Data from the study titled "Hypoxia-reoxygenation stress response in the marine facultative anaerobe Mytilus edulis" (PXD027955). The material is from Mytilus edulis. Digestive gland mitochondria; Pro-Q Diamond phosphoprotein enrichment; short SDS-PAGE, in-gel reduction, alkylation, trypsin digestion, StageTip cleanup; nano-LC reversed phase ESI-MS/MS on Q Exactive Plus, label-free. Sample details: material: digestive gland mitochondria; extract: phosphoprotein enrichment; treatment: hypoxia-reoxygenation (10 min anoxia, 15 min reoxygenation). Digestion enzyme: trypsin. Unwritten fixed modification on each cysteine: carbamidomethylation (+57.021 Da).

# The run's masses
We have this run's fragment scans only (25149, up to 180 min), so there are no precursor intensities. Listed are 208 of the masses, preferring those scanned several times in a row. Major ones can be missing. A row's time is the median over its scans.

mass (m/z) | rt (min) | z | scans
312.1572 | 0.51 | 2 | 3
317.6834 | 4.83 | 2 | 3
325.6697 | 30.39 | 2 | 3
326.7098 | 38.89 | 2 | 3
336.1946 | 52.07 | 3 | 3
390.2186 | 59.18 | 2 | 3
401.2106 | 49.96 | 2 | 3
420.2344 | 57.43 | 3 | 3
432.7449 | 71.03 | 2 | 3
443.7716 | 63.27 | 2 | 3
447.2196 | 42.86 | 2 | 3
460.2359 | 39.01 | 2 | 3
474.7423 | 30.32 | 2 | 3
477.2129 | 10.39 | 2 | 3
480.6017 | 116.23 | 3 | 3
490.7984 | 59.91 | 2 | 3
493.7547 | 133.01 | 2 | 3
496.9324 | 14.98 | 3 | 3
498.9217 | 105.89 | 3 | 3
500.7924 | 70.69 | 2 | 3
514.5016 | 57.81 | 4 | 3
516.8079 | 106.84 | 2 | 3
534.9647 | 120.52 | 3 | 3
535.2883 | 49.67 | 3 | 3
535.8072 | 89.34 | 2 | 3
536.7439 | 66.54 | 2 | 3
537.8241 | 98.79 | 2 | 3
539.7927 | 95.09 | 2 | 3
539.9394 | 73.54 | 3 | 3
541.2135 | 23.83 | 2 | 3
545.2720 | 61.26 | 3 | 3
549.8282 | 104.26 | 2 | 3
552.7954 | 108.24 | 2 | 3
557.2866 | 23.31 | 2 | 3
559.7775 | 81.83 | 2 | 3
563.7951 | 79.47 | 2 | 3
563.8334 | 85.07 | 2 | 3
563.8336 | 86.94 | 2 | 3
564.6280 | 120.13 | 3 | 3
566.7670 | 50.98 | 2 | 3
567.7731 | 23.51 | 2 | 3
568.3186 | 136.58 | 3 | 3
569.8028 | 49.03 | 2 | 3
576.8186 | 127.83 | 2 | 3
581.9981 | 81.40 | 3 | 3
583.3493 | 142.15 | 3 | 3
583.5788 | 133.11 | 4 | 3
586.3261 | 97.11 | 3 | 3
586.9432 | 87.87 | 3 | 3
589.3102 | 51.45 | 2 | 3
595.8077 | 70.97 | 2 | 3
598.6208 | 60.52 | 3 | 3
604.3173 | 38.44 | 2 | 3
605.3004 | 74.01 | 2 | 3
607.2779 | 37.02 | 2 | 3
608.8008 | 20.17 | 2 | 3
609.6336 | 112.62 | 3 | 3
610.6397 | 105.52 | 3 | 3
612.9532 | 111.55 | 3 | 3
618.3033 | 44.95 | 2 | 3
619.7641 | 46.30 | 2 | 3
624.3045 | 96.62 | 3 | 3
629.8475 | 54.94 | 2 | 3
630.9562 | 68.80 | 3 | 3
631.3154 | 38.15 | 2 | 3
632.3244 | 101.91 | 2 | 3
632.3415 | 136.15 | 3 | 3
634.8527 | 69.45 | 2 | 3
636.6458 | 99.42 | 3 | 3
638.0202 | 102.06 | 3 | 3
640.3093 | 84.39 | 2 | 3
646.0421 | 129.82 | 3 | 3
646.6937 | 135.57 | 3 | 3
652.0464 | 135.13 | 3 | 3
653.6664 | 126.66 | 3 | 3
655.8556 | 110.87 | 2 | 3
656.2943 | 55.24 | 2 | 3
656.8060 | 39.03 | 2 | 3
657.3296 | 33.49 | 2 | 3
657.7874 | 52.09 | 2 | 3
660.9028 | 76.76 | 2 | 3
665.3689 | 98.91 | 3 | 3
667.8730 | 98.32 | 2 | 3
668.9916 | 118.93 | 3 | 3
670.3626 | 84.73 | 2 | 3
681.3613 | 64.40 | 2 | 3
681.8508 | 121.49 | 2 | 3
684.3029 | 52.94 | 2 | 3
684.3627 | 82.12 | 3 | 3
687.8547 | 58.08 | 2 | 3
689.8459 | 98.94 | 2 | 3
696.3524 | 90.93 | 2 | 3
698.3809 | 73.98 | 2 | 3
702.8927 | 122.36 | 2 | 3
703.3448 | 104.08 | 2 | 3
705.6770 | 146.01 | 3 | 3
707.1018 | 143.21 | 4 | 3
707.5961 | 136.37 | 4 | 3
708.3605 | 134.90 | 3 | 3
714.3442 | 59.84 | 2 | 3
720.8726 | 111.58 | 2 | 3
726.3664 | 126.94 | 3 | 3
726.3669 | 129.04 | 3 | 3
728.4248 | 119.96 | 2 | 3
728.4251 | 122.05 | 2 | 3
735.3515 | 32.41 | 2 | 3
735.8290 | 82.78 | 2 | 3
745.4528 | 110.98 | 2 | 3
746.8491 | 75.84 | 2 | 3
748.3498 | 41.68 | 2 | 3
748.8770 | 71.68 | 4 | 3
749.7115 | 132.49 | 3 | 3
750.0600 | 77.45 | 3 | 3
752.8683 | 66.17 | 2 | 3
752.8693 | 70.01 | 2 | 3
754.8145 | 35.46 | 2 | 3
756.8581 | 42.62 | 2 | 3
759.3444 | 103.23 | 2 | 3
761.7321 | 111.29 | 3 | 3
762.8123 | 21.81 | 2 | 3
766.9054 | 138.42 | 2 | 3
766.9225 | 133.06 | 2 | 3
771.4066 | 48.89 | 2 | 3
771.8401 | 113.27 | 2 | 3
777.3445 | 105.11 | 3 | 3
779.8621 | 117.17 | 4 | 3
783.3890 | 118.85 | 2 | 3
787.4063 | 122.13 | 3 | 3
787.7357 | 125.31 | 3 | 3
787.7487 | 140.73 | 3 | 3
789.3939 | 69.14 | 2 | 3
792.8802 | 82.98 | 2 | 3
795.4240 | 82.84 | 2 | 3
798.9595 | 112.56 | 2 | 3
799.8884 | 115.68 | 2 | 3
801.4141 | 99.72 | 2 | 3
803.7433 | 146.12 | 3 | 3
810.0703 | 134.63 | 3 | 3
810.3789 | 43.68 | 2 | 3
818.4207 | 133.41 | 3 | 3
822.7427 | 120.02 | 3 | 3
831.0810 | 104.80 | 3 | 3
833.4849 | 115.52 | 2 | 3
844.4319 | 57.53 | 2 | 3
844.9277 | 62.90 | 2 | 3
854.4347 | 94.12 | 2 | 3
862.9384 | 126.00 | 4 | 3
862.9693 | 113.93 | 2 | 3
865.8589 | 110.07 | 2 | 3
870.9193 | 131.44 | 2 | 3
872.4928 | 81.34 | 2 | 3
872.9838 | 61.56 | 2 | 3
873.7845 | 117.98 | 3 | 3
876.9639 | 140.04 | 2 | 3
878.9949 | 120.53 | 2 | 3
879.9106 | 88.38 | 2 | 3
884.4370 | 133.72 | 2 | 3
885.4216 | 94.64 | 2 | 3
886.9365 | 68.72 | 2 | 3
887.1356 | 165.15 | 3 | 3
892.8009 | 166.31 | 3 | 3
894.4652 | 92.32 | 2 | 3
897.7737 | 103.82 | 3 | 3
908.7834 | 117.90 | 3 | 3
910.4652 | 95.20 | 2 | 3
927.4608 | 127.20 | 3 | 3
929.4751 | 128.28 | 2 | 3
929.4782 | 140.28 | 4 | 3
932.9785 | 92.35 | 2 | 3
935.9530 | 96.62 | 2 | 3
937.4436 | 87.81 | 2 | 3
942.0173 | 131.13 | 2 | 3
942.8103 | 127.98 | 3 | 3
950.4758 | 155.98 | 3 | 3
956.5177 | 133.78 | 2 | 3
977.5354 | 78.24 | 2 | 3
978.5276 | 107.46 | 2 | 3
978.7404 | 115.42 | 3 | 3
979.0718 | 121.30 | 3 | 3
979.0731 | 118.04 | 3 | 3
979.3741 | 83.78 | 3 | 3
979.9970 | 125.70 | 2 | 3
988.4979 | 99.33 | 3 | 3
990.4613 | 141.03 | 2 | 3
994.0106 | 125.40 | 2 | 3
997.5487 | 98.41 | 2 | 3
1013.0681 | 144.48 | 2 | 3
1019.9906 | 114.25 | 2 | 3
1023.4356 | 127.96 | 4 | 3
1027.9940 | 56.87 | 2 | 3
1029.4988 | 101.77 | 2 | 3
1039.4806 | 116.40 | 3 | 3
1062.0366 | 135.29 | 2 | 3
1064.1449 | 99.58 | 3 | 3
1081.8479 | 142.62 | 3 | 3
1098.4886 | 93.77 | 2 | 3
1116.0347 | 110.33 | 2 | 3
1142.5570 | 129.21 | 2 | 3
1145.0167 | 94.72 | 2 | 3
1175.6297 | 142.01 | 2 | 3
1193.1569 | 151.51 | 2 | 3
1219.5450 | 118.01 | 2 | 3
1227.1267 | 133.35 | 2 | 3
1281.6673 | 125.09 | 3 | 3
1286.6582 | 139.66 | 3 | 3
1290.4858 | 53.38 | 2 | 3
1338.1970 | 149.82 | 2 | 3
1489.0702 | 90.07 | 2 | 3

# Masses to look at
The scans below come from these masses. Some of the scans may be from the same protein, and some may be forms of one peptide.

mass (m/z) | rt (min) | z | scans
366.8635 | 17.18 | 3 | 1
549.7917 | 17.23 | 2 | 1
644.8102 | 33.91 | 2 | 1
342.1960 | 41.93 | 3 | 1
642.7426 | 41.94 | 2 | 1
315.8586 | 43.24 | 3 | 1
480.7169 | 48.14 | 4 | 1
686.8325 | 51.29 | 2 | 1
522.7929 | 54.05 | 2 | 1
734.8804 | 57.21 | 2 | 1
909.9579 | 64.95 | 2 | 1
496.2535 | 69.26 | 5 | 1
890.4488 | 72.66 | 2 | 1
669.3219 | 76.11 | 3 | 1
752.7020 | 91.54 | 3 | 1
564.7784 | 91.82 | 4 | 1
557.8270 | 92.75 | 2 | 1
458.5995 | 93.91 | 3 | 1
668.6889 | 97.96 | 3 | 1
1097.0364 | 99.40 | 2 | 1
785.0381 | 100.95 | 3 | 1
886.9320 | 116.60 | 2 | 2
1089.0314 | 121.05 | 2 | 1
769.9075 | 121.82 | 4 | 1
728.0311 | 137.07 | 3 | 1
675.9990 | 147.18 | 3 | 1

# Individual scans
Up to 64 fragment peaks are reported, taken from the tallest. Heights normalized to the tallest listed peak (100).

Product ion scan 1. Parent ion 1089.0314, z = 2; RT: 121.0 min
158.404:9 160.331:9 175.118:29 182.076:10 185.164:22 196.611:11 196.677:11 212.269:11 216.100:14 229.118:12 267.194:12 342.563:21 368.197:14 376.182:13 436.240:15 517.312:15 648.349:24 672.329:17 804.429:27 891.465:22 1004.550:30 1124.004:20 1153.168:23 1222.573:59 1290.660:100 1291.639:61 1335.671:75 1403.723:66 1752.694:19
Fragment assignments: y1 = 175.118, a2 = 185.164, int(DL) = 229.118, y4 = 517.312, y5 = 648.349, y7 = 804.429, y8 = 891.465, y9 = 1004.550, y12 = 1290.660, y13 = 1403.723
Possible identities:
  VIESTDELGNDLSGVMTLQR (confidence 90%)
Source protein: Spectrin beta chain (MEDL_33066, A0A8S3SLQ4)

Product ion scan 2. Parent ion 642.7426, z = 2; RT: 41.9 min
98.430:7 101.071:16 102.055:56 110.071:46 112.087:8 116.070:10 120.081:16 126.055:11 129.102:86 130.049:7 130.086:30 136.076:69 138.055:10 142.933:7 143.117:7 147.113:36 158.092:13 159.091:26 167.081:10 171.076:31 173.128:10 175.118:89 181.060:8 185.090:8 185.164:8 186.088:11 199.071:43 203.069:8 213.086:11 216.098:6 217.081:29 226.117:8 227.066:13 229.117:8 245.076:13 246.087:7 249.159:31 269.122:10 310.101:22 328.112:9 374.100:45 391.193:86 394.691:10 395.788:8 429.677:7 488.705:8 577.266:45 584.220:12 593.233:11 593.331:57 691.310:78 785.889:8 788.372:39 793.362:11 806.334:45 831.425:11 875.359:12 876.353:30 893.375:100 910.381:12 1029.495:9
Fragment assignments: a1 = 102.055, imm R-17 = 112.087, y1-17 = 158.092, imm W = 159.091, y1 = 175.118, a2 = 217.081, b2-18 = 227.066, b2 = 245.076, b3-64 = 328.112, b3-18 = 374.100, y3 = 391.193, y4 = 577.266, y5 = 691.310, y6 = 806.334, y7-18 = 875.359, y7-17 = 876.353, y7 = 893.375
Possible identities:
  EDM(ox)SDNWSER (confidence 99%)
Source protein: Spectrin beta chain (MEDL_33066, A0A8S3SLQ4)

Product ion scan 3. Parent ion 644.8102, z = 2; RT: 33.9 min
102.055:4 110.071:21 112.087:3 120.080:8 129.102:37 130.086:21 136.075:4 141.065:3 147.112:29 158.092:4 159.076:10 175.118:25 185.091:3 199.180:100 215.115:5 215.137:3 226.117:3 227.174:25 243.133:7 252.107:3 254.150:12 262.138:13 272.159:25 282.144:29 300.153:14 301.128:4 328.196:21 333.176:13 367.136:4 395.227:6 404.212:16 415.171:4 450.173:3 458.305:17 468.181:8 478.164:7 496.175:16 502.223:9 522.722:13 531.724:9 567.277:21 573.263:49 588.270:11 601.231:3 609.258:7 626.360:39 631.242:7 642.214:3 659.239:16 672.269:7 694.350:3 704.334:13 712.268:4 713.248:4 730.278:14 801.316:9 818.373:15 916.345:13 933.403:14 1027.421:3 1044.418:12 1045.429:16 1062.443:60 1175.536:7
Fragment assignments: imm E = 102.055, imm H = 110.071, y1-18 = 129.102, y1-17 = 130.086, imm Y = 136.075, y1 = 147.112, a2 = 199.180, int(IE-28) = 215.137, b2 = 227.174, int(IE) = 243.133, int(NH) = 252.107, y2 = 262.138, int(HY) = 301.128, y3 = 333.176, int(DNH) = 367.136, y4 = 404.212, int(NHY) = 415.171, int(EDNH) = 496.175, y9-18^2 = 522.722, y9^2 = 531.724, y5 = 567.277, y10^2 = 588.270, y6 = 704.334, y7 = 818.373, y8 = 933.403, y9 = 1062.443, y10 = 1175.536
Possible identities:
  LIEDNHYAADK (confidence 99%)
Source protein: Spectrin beta chain (MEDL_33066, A0A8S3SLQ4)

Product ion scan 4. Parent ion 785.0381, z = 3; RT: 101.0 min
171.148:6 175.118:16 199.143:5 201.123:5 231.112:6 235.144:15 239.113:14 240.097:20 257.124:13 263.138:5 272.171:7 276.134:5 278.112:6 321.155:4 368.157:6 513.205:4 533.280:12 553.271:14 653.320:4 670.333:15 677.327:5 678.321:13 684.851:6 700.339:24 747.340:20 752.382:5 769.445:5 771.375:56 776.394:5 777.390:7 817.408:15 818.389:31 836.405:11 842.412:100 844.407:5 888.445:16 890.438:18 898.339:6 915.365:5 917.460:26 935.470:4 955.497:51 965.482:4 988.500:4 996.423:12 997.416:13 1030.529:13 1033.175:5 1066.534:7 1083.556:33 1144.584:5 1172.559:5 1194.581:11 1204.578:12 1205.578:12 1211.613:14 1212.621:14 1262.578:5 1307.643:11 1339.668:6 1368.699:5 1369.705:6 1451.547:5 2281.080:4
Fragment assignments: y1 = 175.118, int(QQ) = 257.124, b2 = 276.134, y2-17 = 321.155, y9-18^2 = 533.280, y4 = 553.271, y11^2 = 670.333, y5 = 700.339, y6 = 771.375, y7 = 842.412, b8-17 = 898.339, b8 = 915.365, y8 = 955.497, b9-18 = 996.423, y9-17 = 1066.534, y9 = 1083.556, y10-17 = 1194.581, y10 = 1211.613, y10 iso1 = 1212.621, y11 = 1339.668
Possible identities:
  QFANSM(ox)YGVQQQLAAFNTYR (confidence 99%)
Source protein: Spectrin beta chain (MEDL_33066, A0A8S3SLQ4)

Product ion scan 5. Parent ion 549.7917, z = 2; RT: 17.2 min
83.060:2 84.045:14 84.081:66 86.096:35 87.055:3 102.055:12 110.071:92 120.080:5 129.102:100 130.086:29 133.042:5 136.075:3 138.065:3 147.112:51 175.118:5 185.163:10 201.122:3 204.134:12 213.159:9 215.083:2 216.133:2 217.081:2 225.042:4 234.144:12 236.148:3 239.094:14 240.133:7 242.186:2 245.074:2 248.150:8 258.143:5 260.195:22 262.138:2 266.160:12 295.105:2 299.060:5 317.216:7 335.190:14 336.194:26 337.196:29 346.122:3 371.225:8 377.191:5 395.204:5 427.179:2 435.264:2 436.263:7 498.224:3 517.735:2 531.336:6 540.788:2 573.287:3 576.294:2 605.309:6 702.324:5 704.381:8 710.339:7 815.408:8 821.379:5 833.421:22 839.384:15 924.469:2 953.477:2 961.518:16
Fragment assignments: imm E-18 = 84.045, imm K-17 = 84.081, imm L/I = 86.096, imm E = 102.055, imm H = 110.071, y1-18 = 129.102, y1-17 = 130.086, y1 = 147.112, int(VT) = 201.122, int(TD) = 217.081, int(KE-18) = 240.133, y2-18 = 242.186, int(DE) = 245.074, b2-18 = 248.150, int(KE) = 258.143, y2 = 260.195, b2 = 266.160, int(TDE) = 346.122, y3-18 = 371.225, b3-18 = 377.191, b3 = 395.204, precursor-18^2 = 540.788, y5 = 605.309, y6 = 704.381, b6 = 710.339, y7-18 = 815.408, b7-18 = 821.379, y7 = 833.421, b7 = 839.384, y8 = 961.518
Possible identities:
  HKEVTDELK (confidence 99%)
Source protein: Spectrin beta chain (MEDL_33066, A0A8S3SLQ4)

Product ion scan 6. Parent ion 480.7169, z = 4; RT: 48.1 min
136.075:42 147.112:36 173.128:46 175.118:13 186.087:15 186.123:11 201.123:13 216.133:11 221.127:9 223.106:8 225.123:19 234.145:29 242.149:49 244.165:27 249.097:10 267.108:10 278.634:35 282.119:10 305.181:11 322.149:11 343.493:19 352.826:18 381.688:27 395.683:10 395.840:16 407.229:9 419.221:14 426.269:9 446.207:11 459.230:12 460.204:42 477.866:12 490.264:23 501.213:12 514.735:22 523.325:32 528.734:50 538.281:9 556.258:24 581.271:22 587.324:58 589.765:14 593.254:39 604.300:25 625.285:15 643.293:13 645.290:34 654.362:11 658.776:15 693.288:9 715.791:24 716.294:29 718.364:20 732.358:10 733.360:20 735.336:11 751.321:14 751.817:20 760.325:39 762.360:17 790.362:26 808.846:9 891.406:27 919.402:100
Fragment assignments: y1 = 147.112, int(NA) = 186.087, y2-18 = 216.133, y2 = 234.145, int(EH-18) = 249.097, int(EH) = 267.108, b4^2 = 278.634, y3 = 305.181, b5^2 = 322.149, b8^3 = 352.826, b6^2 = 395.683, b9^3 = 395.840, y4 = 419.221, b7^2 = 460.204, y5 = 490.264, b12^3 = 501.213, b8^2 = 528.734, b4 = 556.258, b9^2 = 593.254, y6 = 604.300, b5-18 = 625.285, b5 = 643.293, b10^2 = 658.776, b11^2 = 715.791, b11^2 iso1 = 716.294, y7 = 735.336, b12^2 = 751.321, b12^2 iso1 = 751.817, a6 = 762.360, b6 = 790.362, a7 = 891.406, b7 = 919.402
Possible identities:
  HRFDSFEHEMNANASK (confidence 99%)
Source protein: Spectrin beta chain (MEDL_33066, A0A8S3SLQ4)

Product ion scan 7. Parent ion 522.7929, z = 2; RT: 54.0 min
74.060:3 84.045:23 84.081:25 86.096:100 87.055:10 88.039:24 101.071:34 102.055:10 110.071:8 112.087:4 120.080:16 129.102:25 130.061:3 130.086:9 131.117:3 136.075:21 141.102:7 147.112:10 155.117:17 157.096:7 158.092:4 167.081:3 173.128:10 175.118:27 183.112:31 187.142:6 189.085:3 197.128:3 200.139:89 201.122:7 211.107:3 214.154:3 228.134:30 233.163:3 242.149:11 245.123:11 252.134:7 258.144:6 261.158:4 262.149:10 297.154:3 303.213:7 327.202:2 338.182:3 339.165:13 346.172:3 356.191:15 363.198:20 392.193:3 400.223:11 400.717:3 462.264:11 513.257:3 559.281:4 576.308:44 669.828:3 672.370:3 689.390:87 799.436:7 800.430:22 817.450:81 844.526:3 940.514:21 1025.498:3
Fragment assignments: imm T = 74.060, imm Q-17 = 84.045, imm L/I = 86.096, a1 = 87.055, imm Q = 101.071, imm R-17 = 112.087, y1-17 = 158.092, int(VT-28) = 173.128, y1 = 175.118, int(VT-18) = 183.112, int(TS) = 189.085, a2 = 200.139, int(VT) = 201.122, b2-17 = 211.107, int(LQ-28) = 214.154, b2 = 228.134, int(LQ) = 242.149, y2-17 = 245.123, y2 = 262.149, int(LNV) = 327.202, b3-18 = 338.182, b3-17 = 339.165, y3-17 = 346.172, b3 = 356.191, y3 = 363.198, y7-18^2 = 400.223, y7-17^2 = 400.717, y4 = 462.264, y5-17 = 559.281, y5 = 576.308, y6-17 = 672.370, y6 = 689.390, y7-18 = 799.436, y7-17 = 800.430, y7 = 817.450
Possible identities:
  NLQLNVTSR (confidence 99%)
Source protein: Spectrin beta chain (MEDL_33066, A0A8S3SLQ4)

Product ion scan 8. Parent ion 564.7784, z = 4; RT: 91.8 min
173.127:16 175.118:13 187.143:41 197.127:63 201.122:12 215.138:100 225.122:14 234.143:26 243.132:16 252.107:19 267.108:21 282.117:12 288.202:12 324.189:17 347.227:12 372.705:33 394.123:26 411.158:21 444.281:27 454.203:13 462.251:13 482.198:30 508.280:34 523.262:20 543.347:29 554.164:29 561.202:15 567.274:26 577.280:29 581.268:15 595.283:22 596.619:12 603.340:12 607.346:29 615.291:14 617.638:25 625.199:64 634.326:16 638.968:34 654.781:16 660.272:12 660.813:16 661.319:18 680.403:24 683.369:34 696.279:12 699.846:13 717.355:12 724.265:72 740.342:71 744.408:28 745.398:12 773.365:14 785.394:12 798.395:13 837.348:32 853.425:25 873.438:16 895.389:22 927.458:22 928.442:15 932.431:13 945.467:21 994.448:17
Fragment assignments: a2 = 215.138, b2-18 = 225.122, b2 = 243.132, int(GSH) = 282.117, b3-18 = 324.189, y6^2 = 372.705, int(GSHE) = 411.158, y4-64 = 444.281, y4 = 508.280, y5-64 = 543.347, y14^3 = 567.274, y5 = 607.346, y16^3 = 615.291, y17^3 = 638.968, y11^2 = 660.813, y11^2 iso1 = 661.319, y6-64 = 680.403, y12^2 = 717.355, y6 = 744.408, y13-17^2 = 773.365, y7 = 873.438
Possible identities:
  EIVAGSHELGQDFEHVTM(ox)LK (confidence 99%)
Source protein: Spectrin beta chain (MEDL_33066, A0A8S3SLQ4)

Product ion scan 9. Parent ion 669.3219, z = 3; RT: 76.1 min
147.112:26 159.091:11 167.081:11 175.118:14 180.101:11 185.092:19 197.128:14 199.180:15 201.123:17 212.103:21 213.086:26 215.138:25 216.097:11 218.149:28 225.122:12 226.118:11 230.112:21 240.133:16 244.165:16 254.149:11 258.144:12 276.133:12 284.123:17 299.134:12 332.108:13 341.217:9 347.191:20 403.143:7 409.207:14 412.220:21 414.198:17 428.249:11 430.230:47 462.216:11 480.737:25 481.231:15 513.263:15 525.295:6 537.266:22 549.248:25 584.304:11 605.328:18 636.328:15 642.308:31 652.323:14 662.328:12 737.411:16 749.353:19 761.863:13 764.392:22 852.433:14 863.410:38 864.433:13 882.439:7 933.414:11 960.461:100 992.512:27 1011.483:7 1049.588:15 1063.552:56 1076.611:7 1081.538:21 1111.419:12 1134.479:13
Fragment assignments: y1 = 147.112, b2-18 = 212.103, b2-17 = 213.086, b2 = 230.112, y2-18 = 258.144, int(PNS) = 299.134, int(SED) = 332.108, y3 = 347.191, int(ASED) = 403.143, int(IPNS) = 412.220, b4-18 = 414.198, int(QTTV) = 430.230, y4 = 462.216, y9^2 = 480.737, b5-18 = 513.263, y5 = 549.248, b6-18 = 584.304, y6 = 662.328, y7 = 749.353, y8 = 863.410, b9 = 933.414, y9 = 960.461
Possible identities:
  TQTTVASEDIPNSLSDAEK (confidence 99%)
Source protein: Spectrin beta chain (MEDL_33066, A0A8S3SLQ4)

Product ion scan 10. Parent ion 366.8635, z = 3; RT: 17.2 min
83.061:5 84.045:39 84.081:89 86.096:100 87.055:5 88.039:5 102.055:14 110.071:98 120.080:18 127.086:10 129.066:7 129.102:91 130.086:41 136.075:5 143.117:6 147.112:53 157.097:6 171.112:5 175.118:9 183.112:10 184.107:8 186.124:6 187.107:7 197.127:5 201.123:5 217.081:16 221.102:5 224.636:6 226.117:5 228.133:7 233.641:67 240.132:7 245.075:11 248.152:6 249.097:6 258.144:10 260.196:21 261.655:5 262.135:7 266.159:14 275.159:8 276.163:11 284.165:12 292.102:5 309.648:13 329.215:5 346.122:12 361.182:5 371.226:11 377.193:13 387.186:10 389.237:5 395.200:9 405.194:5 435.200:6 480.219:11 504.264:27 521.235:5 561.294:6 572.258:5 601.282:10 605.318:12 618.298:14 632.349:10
The same neutral mass as scan 5, in a different charge state and at about the same time. Shared peaks include scan 5's b2, b3, y1 and y2.
Fragment assignments: imm E-18 = 84.045, imm K-17 = 84.081, imm L/I = 86.096, imm D = 88.039, imm E = 102.055, imm H = 110.071, y1-18 = 129.102, y1-17 = 130.086, y1 = 147.112, b2-18 = 248.152, y2 = 260.196, b2 = 266.159, int(TDE) = 346.122, y3-18 = 371.226, b3-18 = 377.193, y3 = 389.237, b3 = 395.200, y4 = 504.264
Possible identities:
  HKEVTDELK (confidence 99%)
Source protein: Spectrin beta chain (MEDL_33066, A0A8S3SLQ4)

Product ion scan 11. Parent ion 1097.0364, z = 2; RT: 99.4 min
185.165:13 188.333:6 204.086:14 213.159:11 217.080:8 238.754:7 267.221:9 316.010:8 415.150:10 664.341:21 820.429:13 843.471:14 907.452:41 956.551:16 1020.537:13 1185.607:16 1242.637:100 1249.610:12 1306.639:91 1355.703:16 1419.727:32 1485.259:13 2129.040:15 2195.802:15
Against scan 1, this peptide measures about 16.01 Da heavier. Shifted by that mass: scan 1's y7 to 820.429, y9 to 1020.537, y13 to 1419.727.
Fragment assignments: a2 = 185.165, b2 = 213.159, int(ES) = 217.080, y5 = 664.341, y7 = 820.429, y8 = 907.452, y9-64 = 956.551, y9 = 1020.537, y11-64 = 1185.607, y12-64 = 1242.637, y11 = 1249.610, y12 = 1306.639, y13 = 1419.727
Possible identities:
  VIESTDELGNDLSGVM(ox)TLQR (confidence 90%)
Source protein: Spectrin beta chain (MEDL_33066, A0A8S3SLQ4)

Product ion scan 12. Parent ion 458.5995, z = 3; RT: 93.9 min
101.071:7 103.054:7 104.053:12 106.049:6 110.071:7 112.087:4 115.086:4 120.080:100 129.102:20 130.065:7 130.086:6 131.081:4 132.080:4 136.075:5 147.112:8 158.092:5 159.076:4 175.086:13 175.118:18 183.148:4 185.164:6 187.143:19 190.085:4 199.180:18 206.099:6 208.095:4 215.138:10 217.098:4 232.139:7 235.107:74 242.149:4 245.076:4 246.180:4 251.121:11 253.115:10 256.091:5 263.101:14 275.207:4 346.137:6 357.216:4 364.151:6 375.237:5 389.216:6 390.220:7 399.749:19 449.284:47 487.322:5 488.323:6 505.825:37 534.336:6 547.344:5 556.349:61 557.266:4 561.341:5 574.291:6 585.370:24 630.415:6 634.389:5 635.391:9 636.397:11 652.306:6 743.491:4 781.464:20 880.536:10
Fragment assignments: imm R-17 = 112.087, imm F = 120.080, y1-17 = 158.092, y1 = 175.118, int(TL-28) = 187.143, int(TL) = 215.138, a2 = 235.107, b2 = 263.101, b3-18 = 346.137, b3 = 364.151, y3 = 375.237, y7^2 = 399.749, y8^2 = 449.284, y4 = 488.323, y9^2 = 505.825, y10-18^2 = 547.344, y10^2 = 556.349, y5 = 585.370, y7-17 = 781.464, y8-17 = 880.536
Possible identities:
  DFTLVGRPILSR (confidence 99%)
Source protein: Large ribosomal subunit protein bL21m (MEDL_16550, A0A8S3QZS1)

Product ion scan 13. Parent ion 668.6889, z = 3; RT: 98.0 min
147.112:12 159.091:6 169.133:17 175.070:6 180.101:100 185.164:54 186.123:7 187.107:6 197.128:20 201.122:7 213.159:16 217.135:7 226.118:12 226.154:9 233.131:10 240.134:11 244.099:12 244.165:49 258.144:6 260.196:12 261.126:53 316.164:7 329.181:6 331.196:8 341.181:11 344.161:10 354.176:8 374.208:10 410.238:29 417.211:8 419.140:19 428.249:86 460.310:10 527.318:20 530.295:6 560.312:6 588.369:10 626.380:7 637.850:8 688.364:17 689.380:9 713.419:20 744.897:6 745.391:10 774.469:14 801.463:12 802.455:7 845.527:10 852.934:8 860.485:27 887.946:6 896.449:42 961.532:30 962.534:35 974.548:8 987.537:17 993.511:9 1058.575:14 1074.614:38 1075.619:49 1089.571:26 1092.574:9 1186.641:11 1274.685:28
Fragment assignments: y1 = 147.112, a2 = 185.164, b2 = 213.159, int(ASV-18) = 240.134, int(ASV) = 258.144, y2 = 260.196, int(QSL) = 329.181, int(SSED) = 419.140, y4 = 460.310, y5 = 588.369, y12^2 = 637.850, y14^2 = 744.897, y7 = 774.469, y16^2 = 852.934, y17^2 = 896.449, y9 = 974.548, y10 = 1089.571, y12 = 1274.685
Possible identities:
  LVSSEDVGKDEASVQSLLK (confidence 99%)
Source protein: Spectrin beta chain (MEDL_33066, A0A8S3SLQ4)
Likely co-fragmented peptide: IM(ox)LTFSVVPSPK, charge 2, m/z 667.87; its peaks: y2 = 244.165, b2 = 261.126, y3 = 331.196, b3 = 374.208, y4 = 428.249, y5 = 527.318, y7 = 713.419, y8 = 860.485, y9 = 961.532, y10 = 1074.614

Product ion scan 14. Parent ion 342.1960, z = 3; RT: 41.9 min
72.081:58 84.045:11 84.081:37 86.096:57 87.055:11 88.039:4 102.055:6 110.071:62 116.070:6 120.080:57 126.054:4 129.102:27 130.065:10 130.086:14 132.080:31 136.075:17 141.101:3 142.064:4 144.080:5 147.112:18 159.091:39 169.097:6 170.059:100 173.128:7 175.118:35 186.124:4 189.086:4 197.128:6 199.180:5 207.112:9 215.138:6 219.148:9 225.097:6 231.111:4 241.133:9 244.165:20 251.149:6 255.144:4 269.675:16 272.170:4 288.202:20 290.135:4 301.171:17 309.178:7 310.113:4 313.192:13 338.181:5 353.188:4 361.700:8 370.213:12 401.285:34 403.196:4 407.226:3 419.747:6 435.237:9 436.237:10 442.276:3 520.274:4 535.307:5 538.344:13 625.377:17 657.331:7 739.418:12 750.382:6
Fragment assignments: imm V = 72.081, imm L/I = 86.096, imm N = 87.055, imm H = 110.071, imm W = 159.091, y1 = 175.118, int(SH) = 225.097, int(HL) = 251.149, y4^2 = 269.675, y2 = 288.202, y5^2 = 313.192, int(SHL) = 338.181, y6-17^2 = 361.700, y6^2 = 370.213, y3 = 401.285, y7^2 = 419.747, y4 = 538.344, y5 = 625.377, y6 = 739.418
Possible identities:
  WVNSHLIR (confidence 99%)
Source protein: Spectrin beta chain (MEDL_33066, A0A8S3SLQ4)

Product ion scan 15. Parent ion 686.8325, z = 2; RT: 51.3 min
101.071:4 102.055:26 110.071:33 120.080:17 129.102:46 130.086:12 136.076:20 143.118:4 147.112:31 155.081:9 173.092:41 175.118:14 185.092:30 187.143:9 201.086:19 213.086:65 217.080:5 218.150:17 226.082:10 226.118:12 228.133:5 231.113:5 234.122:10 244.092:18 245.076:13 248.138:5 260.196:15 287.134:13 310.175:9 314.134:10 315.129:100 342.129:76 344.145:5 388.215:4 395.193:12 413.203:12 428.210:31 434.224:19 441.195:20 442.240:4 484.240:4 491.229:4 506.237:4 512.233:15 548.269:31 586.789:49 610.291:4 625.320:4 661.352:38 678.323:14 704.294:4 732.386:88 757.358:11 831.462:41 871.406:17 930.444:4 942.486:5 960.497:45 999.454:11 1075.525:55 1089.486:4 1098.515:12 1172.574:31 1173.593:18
Fragment assignments: imm E = 102.055, y1-18 = 129.102, y1-17 = 130.086, y1 = 147.112, a2 = 173.092, int(PD-28) = 185.092, b2 = 201.086, int(PD) = 213.086, int(SE) = 217.080, y2 = 218.150, int(LN) = 228.133, int(DE) = 245.076, int(EPD) = 342.129, int(DEV) = 344.145, y4 = 434.224, int(PDEV) = 441.195, int(PDEVA) = 512.233, y5 = 548.269, y11^2 = 586.789, int(PDEVAL) = 625.320, y6 = 661.352, precursor-17^2 = 678.323, y7 = 732.386, y8 = 831.462, y9-18 = 942.486, y9 = 960.497, y10 = 1075.525, y11 = 1172.574
Possible identities:
  AEPDEVALNSEAK (confidence 99%)
Source protein: Spectrin beta chain (MEDL_33066, A0A8S3SLQ4)

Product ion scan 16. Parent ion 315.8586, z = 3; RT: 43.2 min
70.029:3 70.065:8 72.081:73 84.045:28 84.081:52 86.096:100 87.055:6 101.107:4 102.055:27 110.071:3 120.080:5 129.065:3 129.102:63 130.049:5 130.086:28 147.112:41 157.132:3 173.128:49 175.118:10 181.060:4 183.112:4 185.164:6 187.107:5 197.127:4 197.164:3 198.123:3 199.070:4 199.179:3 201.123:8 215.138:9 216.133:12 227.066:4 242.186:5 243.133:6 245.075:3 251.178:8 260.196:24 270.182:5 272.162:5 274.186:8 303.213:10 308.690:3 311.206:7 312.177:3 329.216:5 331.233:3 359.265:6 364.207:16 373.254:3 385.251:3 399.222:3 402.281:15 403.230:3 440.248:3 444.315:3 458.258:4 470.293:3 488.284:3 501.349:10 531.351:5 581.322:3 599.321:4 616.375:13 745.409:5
Fragment assignments: imm V = 72.081, imm E-18 = 84.045, imm K-17 = 84.081, imm L/I = 86.096, imm K = 101.107, imm E = 102.055, y1-18 = 129.102, y1-17 = 130.086, y1 = 147.112, b2-18 = 198.123, b2 = 216.133, y2-18 = 242.186, y2 = 260.196, b3-18 = 311.206, b3 = 329.216, y3 = 359.265, b4-18 = 440.248, b4 = 458.258, y4-18 = 470.293
Possible identities:
  SKLEEVLK (confidence 80%)
  SKLEEVIK (confidence 15%)
Source protein: Spectrin beta chain (MEDL_33066, A0A8S3SLQ4)

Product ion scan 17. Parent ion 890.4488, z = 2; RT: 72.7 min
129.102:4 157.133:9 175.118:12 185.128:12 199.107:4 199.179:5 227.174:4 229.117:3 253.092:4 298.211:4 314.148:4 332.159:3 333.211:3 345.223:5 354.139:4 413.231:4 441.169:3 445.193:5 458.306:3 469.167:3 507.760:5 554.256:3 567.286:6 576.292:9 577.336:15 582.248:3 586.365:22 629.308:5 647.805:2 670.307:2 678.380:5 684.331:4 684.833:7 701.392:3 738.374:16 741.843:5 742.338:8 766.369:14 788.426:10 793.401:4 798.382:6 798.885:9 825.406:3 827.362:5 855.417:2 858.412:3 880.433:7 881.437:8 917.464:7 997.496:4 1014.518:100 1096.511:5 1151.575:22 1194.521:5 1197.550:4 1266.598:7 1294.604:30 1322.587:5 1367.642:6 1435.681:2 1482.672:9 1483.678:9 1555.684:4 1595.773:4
Fragment assignments: a2 = 157.133, y1 = 175.118, b2 = 185.128, int(LI-28) = 199.179, int(LI) = 227.174, int(ID) = 229.117, int(DH) = 253.092, b3 = 298.211, y3 = 345.223, int(TDH) = 354.139, int(IDTD) = 445.193, y4 = 458.306, int(DTDH) = 469.167, y9^2 = 507.760, y10-18^2 = 567.286, y10^2 = 576.292, y5 = 586.365, b6 = 629.308, y12^2 = 684.331, y6 = 701.392, a7 = 738.374, y13^2 = 741.843, y13^2 iso1 = 742.338, b7 = 766.369, y7 = 788.426, y14^2 = 798.382, y14^2 iso1 = 798.885, precursor-18^2 = 881.437, y8 = 917.464, y9-17 = 997.496, y9 = 1014.518, y10 = 1151.575, b11 = 1194.521, y11 = 1266.598, b12 = 1322.587, y12 = 1367.642, y13 = 1482.672, y13 iso1 = 1483.678, y14 = 1595.773
Possible identities:
  ALIDTDHPESDQIAVR (confidence 99%)
Source protein: Spectrin beta chain (MEDL_33066, A0A8S3SLQ4)

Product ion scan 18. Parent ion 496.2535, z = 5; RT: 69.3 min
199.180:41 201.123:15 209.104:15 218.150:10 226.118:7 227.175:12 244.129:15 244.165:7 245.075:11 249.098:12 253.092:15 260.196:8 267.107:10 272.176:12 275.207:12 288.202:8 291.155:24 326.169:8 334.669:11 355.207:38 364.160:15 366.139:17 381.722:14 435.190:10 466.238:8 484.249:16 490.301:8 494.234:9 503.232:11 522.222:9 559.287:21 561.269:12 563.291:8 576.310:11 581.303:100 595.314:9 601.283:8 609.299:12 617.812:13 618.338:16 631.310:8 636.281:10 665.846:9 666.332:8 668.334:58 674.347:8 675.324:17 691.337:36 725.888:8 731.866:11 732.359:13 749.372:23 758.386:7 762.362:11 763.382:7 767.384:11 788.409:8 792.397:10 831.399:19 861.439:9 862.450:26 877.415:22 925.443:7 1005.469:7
Fragment assignments: a2 = 199.180, y2-17 = 201.123, int(HA) = 209.104, y2 = 218.150, b2 = 227.175, int(KD) = 244.129, int(DE) = 245.075, int(EH-18) = 249.098, int(EH) = 267.107, y5^2 = 291.155, y6^2 = 334.669, y3 = 355.207, int(PEH) = 364.160, y4-18 = 466.238, y4 = 484.249, y5-18 = 563.291, y5 = 581.303, b11-17^2 = 665.846, y6 = 668.334, b11^2 = 674.347, b13^2 = 788.409, y7 = 831.399, b7 = 862.450
Possible identities:
  LLNQHQQLKDEIDAYSPEHAK (confidence 99%)
Source protein: Spectrin beta chain (MEDL_33066, A0A8S3SLQ4)

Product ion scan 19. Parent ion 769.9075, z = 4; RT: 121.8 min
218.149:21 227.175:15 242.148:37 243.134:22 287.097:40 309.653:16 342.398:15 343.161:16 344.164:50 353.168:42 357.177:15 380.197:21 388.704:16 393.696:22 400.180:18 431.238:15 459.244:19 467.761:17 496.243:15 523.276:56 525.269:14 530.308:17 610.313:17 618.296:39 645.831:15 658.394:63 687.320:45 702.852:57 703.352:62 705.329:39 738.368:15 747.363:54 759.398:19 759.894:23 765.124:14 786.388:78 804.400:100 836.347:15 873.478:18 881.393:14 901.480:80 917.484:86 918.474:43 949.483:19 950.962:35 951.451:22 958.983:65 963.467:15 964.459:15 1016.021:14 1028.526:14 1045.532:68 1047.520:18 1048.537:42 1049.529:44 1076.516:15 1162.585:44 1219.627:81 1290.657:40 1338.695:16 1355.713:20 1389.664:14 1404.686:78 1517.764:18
Fragment assignments: int(LI) = 227.175, int(LQ) = 242.148, int(LE) = 243.134, int(GND) = 287.097, b5^2 = 309.653, int(NDL) = 343.161, b6-18^2 = 344.164, b6^2 = 353.168, b7-18^2 = 393.696, int(IGND) = 400.180, y3 = 431.238, b8^2 = 459.244, b9^2 = 523.276, y4 = 530.308, y11^2 = 610.313, b5 = 618.296, y12^2 = 645.831, y5 = 658.394, b6-18 = 687.320, y13^2 = 702.852, y13^2 iso1 = 703.352, b6 = 705.329, y14^2 = 759.398, y14^2 iso1 = 759.894, b7-18 = 786.388, b7 = 804.400, y8 = 901.480, b8 = 917.484, y18^2 = 958.983, b9-17 = 1028.526, b9 = 1045.532, y9 = 1048.537, y10 = 1162.585, y11 = 1219.627, y12 = 1290.657, y13 = 1404.686, y14 = 1517.764
Possible identities:
  HTHLESVLQIGNDLINAGNFGADKVQQR isolated at M+2 (confidence 90%)
Source protein: Spectrin beta chain (MEDL_33066, A0A8S3SLQ4)

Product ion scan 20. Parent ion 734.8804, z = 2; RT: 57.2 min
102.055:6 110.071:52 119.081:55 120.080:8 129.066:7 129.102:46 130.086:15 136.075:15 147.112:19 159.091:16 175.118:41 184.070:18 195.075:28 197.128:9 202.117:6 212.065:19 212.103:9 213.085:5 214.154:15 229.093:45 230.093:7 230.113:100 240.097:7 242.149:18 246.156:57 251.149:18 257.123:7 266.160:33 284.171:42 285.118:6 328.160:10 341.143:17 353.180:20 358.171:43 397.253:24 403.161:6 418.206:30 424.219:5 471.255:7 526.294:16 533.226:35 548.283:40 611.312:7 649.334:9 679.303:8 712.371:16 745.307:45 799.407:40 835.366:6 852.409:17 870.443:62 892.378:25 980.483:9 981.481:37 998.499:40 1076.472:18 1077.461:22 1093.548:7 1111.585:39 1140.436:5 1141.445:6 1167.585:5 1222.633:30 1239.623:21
Fragment assignments: imm E = 102.055, imm H = 110.071, y1-18 = 129.102, y1-17 = 130.086, y1 = 147.112, imm W = 159.091, a2 = 202.117, b2-18 = 212.103, b2-17 = 213.085, int(QL-28) = 214.154, b2 = 230.113, int(QL) = 242.149, int(LH) = 251.149, int(QQ) = 257.123, y2-18 = 266.160, y2 = 284.171, b3-17 = 341.143, b3 = 358.171, y3 = 397.253, int(SWE) = 403.161, b4 = 471.255, y4 = 526.294, y10-18^2 = 611.312, y5 = 712.371, y6 = 799.407, y7 = 870.443, y8-18 = 980.483, y8-17 = 981.481, y8 = 998.499, y9 = 1111.585, b10-18 = 1167.585
Possible identities:
  TQQLQASWELHK (confidence 99%)
Source protein: Spectrin beta chain (MEDL_33066, A0A8S3SLQ4)

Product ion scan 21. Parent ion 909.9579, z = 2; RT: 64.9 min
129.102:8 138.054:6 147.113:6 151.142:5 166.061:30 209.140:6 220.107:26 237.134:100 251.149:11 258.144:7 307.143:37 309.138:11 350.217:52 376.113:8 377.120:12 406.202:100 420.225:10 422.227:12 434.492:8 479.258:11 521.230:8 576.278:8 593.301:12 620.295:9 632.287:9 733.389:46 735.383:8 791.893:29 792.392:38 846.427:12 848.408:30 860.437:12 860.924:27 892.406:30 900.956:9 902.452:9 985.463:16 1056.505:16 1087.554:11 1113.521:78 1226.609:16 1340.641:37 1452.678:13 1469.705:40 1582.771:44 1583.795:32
Fragment assignments: a2 = 209.140, b2 = 237.134, int(HL) = 251.149, b3 = 350.217, y4 = 406.202, b4 = 479.258, y5 = 521.230, b5-17 = 576.278, b5 = 593.301, y6 = 620.295, y7 = 733.389, y15^2 = 791.893, y15^2 iso1 = 792.392, y8 = 848.408, precursor-18^2 = 900.956, y9 = 985.463, y10 = 1056.505, y11 = 1113.521, y12 = 1226.609, y13 = 1340.641, y14-17 = 1452.678, y14 = 1469.705, y15 = 1582.771
Possible identities:
  VHLENLGAHDIVDGSSR (confidence 99%)
Source protein: Spectrin beta chain (MEDL_33066, A0A8S3SLQ4)

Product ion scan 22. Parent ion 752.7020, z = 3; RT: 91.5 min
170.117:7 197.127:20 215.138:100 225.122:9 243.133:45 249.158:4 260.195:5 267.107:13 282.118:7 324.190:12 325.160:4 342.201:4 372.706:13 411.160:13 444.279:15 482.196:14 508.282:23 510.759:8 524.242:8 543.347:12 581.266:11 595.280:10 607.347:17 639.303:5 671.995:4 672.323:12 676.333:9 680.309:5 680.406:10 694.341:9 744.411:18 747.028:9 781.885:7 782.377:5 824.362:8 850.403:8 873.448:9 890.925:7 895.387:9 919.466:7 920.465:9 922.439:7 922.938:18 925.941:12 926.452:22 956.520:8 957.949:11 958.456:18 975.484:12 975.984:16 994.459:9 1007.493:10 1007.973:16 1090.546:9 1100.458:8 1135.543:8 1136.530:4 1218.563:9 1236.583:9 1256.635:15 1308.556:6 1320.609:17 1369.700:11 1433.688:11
The same neutral mass as scan 8, at another charge and at about the same time. Recurring here: that scan's b2, y4, y5, y6, y6^2 and y7.
Fragment assignments: a2 = 215.138, b2-18 = 225.122, b2 = 243.133, y2 = 260.195, int(HE) = 267.107, int(GSH) = 282.118, b3-18 = 324.190, b3 = 342.201, y6^2 = 372.706, int(GSHE) = 411.160, y4-64 = 444.279, y4 = 508.282, y8^2 = 510.759, y5-64 = 543.347, y5 = 607.347, y18^3 = 671.995, b7-18 = 676.333, y6-64 = 680.406, b7 = 694.341, y6 = 744.411, precursor-17^3 = 747.028, y13^2 = 781.885, y14^2 = 850.403, y7 = 873.448, y16^2 = 922.439, y8-64 = 956.520, y17^2 = 957.949, y17^2 iso1 = 958.456, b10-18 = 975.484, y18^2 = 1007.493, y9 = 1135.543, b12-18 = 1218.563, b12 = 1236.583, y11 = 1320.609, y12-64 = 1369.700, y12 = 1433.688
Possible identities:
  EIVAGSHELGQDFEHVTM(ox)LK (confidence 99%)
Source protein: Spectrin beta chain (MEDL_33066, A0A8S3SLQ4)

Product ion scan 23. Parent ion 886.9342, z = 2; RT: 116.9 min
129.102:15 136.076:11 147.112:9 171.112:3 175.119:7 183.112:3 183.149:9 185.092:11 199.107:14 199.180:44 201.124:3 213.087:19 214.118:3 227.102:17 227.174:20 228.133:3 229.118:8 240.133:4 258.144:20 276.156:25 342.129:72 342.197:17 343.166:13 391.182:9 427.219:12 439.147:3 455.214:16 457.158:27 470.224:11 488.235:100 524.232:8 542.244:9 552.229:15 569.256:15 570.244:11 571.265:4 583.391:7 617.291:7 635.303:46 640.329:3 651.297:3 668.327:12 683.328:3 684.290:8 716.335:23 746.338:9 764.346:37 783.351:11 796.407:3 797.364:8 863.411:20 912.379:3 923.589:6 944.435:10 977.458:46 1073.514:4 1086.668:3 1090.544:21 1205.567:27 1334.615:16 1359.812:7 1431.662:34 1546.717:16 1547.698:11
Fragment assignments: y1-18 = 129.102, y1 = 147.112, int(DP-28) = 185.092, int(PE-28) = 199.107, a2 = 199.180, int(LD-28) = 201.124, int(DP) = 213.087, int(NV) = 214.118, int(PE) = 227.102, b2 = 227.174, int(IN) = 228.133, int(LD) = 229.118, y2-18 = 258.144, y2 = 276.156, int(DPE) = 342.129, y3 = 391.182, int(LDPE) = 455.214, int(DPED) = 457.158, y4-18 = 470.224, y4 = 488.235, int(PEDIN) = 569.256, y5-18 = 617.291, y5 = 635.303, int(PEDINV) = 668.327, b6 = 683.328, y12^2 = 716.335, y6-18 = 746.338, y6 = 764.346, b7 = 796.407, y7 = 863.411, y8 = 977.458, y9-17 = 1073.514, y9 = 1090.544, y10 = 1205.567, y11 = 1334.615, y12 = 1431.662
Possible identities:
  LLDPEDINVEFPDEK (confidence 99%)
Source protein: Spectrin beta chain (MEDL_33066, A0A8S3SLQ4)

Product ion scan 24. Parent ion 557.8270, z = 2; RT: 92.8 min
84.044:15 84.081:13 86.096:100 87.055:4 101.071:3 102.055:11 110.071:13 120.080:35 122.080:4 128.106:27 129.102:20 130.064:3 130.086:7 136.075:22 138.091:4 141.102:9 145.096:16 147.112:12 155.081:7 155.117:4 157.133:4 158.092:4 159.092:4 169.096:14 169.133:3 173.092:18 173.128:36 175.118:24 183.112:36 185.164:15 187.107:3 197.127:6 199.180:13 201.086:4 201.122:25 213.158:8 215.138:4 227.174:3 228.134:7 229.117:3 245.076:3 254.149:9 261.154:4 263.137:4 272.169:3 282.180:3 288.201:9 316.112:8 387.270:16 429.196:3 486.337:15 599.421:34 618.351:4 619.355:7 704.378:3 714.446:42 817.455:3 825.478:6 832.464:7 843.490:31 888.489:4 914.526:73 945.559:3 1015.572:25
Fragment assignments: imm E-18 = 84.044, imm L/I = 86.096, imm E = 102.055, int(TA-28) = 145.096, int(TA-18) = 155.081, y1-17 = 158.092, int(TA) = 173.092, a2 = 173.128, y1 = 175.118, b2-18 = 183.112, int(LV-28) = 185.164, int(AE) = 201.086, b2 = 201.122, int(LV) = 213.158, int(DL) = 229.117, int(ED) = 245.076, b3-18 = 254.149, y2 = 288.201, int(AED) = 316.112, y3 = 387.270, int(AEDL) = 429.196, y4 = 486.337, y5 = 599.421, y6 = 714.446, y7-18 = 825.478, y7 = 843.490, y8 = 914.526, y9 = 1015.572
Possible identities:
  VTAEDLVVLR (confidence 99%)
Source protein: Large ribosomal subunit protein bL21m (MEDL_16550, A0A8S3QZS1)

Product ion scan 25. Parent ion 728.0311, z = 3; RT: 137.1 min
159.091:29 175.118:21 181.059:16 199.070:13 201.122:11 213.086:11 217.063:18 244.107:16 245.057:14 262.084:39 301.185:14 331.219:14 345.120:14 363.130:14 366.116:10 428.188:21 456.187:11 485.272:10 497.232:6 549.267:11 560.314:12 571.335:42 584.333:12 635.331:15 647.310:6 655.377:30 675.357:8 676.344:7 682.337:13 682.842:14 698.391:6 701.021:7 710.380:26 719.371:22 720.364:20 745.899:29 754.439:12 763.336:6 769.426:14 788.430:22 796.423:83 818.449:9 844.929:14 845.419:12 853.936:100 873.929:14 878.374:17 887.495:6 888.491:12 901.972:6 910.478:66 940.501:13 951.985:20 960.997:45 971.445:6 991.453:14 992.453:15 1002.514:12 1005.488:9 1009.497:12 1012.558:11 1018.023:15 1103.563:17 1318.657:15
Fragment assignments: y1 = 175.118, b2-17 = 245.057, b2 = 262.084, y2 = 331.219, b3-18 = 345.120, b3 = 363.130, y10^2 = 571.335, y6-17 = 698.391, y12^2 = 710.380, y13^2 = 745.899, y7-17 = 769.426, y14^2 = 796.423, y15-18^2 = 844.929, y15-17^2 = 845.419, y15^2 = 853.936, y16-17^2 = 901.972, y16^2 = 910.478, y17^2 = 960.997, y18^2 = 1018.023
Possible identities:
  M(ox)NTLDTAYDELIALAAERR (confidence 99%)
Source protein: Spectrin beta chain (MEDL_33066, A0A8S3SLQ4)

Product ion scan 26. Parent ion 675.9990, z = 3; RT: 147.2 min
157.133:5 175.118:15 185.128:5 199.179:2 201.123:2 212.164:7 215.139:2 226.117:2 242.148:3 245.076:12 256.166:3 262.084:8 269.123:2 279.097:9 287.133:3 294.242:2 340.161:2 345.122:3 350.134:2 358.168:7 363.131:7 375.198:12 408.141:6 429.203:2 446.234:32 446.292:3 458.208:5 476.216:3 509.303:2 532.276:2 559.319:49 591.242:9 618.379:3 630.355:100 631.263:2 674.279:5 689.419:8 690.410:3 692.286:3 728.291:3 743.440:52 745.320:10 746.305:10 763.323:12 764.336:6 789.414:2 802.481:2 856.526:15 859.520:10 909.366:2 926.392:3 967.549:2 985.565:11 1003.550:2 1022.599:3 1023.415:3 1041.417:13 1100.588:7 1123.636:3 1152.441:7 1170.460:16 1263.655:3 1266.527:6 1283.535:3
Compared with scan 25, the neutral mass is about 156.10 Da lighter. Recurring here: that scan's b2, b3 and y1.
Fragment assignments: int(IA-28) = 157.133, y1 = 175.118, int(IA) = 185.128, int(TL) = 215.139, int(DE) = 245.076, int(ALA) = 256.166, b2 = 262.084, int(YD) = 279.097, y2-17 = 287.133, b3-18 = 345.122, int(AYD) = 350.134, y3-17 = 358.168, b3 = 363.131, y3 = 375.198, int(YDE) = 408.141, y4-17 = 429.203, y4 = 446.234, b4-18 = 458.208, b4 = 476.216, y5 = 559.319, b5 = 591.242, y6 = 630.355, b6-18 = 674.279, b6 = 692.286, y7 = 743.440, b7-18 = 745.320, b7-17 = 746.305, b7 = 763.323, y8 = 856.526, b8-17 = 909.366, b8 = 926.392, y9-18 = 967.549, y9 = 985.565, b9-18 = 1023.415, b9 = 1041.417, y10 = 1100.588, b10-18 = 1152.441, b10 = 1170.460, y11 = 1263.655, b11-17 = 1266.527, b11 = 1283.535
Possible identities:
  M(ox)NTLDTAYDELIALAAER (confidence 99%)
Source protein: Spectrin beta chain (MEDL_33066, A0A8S3SLQ4)

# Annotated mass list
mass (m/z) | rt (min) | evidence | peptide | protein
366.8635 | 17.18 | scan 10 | HKEVTDELK | Spectrin beta chain (A0A8S3SLQ4)
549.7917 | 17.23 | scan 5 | HKEVTDELK | Spectrin beta chain (A0A8S3SLQ4)
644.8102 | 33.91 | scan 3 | LIEDNHYAADK | Spectrin beta chain (A0A8S3SLQ4)
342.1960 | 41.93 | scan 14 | WVNSHLIR | Spectrin beta chain (A0A8S3SLQ4)
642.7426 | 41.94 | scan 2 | EDM(ox)SDNWSER | Spectrin beta chain (A0A8S3SLQ4)
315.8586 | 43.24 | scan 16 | SKLEEVLK (I or L uncertain) | Spectrin beta chain (A0A8S3SLQ4)
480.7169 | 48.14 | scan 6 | HRFDSFEHEMNANASK | Spectrin beta chain (A0A8S3SLQ4)
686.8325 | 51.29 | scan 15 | AEPDEVALNSEAK | Spectrin beta chain (A0A8S3SLQ4)
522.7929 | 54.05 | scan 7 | NLQLNVTSR | Spectrin beta chain (A0A8S3SLQ4)
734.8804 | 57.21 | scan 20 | TQQLQASWELHK | Spectrin beta chain (A0A8S3SLQ4)
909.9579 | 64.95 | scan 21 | VHLENLGAHDIVDGSSR | Spectrin beta chain (A0A8S3SLQ4)
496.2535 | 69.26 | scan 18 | LLNQHQQLKDEIDAYSPEHAK | Spectrin beta chain (A0A8S3SLQ4)
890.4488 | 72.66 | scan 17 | ALIDTDHPESDQIAVR | Spectrin beta chain (A0A8S3SLQ4)
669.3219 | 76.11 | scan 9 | TQTTVASEDIPNSLSDAEK | Spectrin beta chain (A0A8S3SLQ4)
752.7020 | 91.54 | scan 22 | EIVAGSHELGQDFEHVTM(ox)LK | Spectrin beta chain (A0A8S3SLQ4)
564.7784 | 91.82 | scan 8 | EIVAGSHELGQDFEHVTM(ox)LK | Spectrin beta chain (A0A8S3SLQ4)
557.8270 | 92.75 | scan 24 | VTAEDLVVLR | Large ribosomal subunit protein bL21m (A0A8S3QZS1)
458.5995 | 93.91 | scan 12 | DFTLVGRPILSR | Large ribosomal subunit protein bL21m (A0A8S3QZS1)
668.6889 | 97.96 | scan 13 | LVSSEDVGKDEASVQSLLK | Spectrin beta chain (A0A8S3SLQ4)
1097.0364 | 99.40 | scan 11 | VIESTDELGNDLSGVM(ox)TLQR | Spectrin beta chain (A0A8S3SLQ4)
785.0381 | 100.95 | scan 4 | QFANSM(ox)YGVQQQLAAFNTYR | Spectrin beta chain (A0A8S3SLQ4)
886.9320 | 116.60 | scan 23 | LLDPEDINVEFPDEK | Spectrin beta chain (A0A8S3SLQ4)
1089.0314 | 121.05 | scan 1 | VIESTDELGNDLSGVMTLQR | Spectrin beta chain (A0A8S3SLQ4)
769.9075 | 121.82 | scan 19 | HTHLESVLQIGNDLINAGNFGADKVQQR isolated at M+2 | Spectrin beta chain (A0A8S3SLQ4)
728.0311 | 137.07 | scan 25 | M(ox)NTLDTAYDELIALAAERR | Spectrin beta chain (A0A8S3SLQ4)
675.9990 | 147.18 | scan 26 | M(ox)NTLDTAYDELIALAAER | Spectrin beta chain (A0A8S3SLQ4)

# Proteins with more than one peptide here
- Scans 1, 2, 3, 4, 5, 6, 7, 8, 9, 10, 11, 13, 14, 15, 16, 17, 18, 19, 20, 21, 22, 23, 25 and 26: 21 peptides of Spectrin beta chain (MEDL_33066, A0A8S3SLQ4). These scans cover residues 57-64, 122-138, 198-212, 277-296, 565-583, 643-670, 718-736, 738-746, 799-814, 887-906, 991-1030, 1145-1155, 1567-1582, 1602-1609, 1628-1647, 1708-1719, 1805-1813, 1910-1919 and 2066-2078 of its 2323 residues.
- Scans 12 and 24: 2 peptides of Large ribosomal subunit protein bL21m (MEDL_16550, A0A8S3QZS1). These scans cover residues 114-123 and 146-157 of its 212 residues.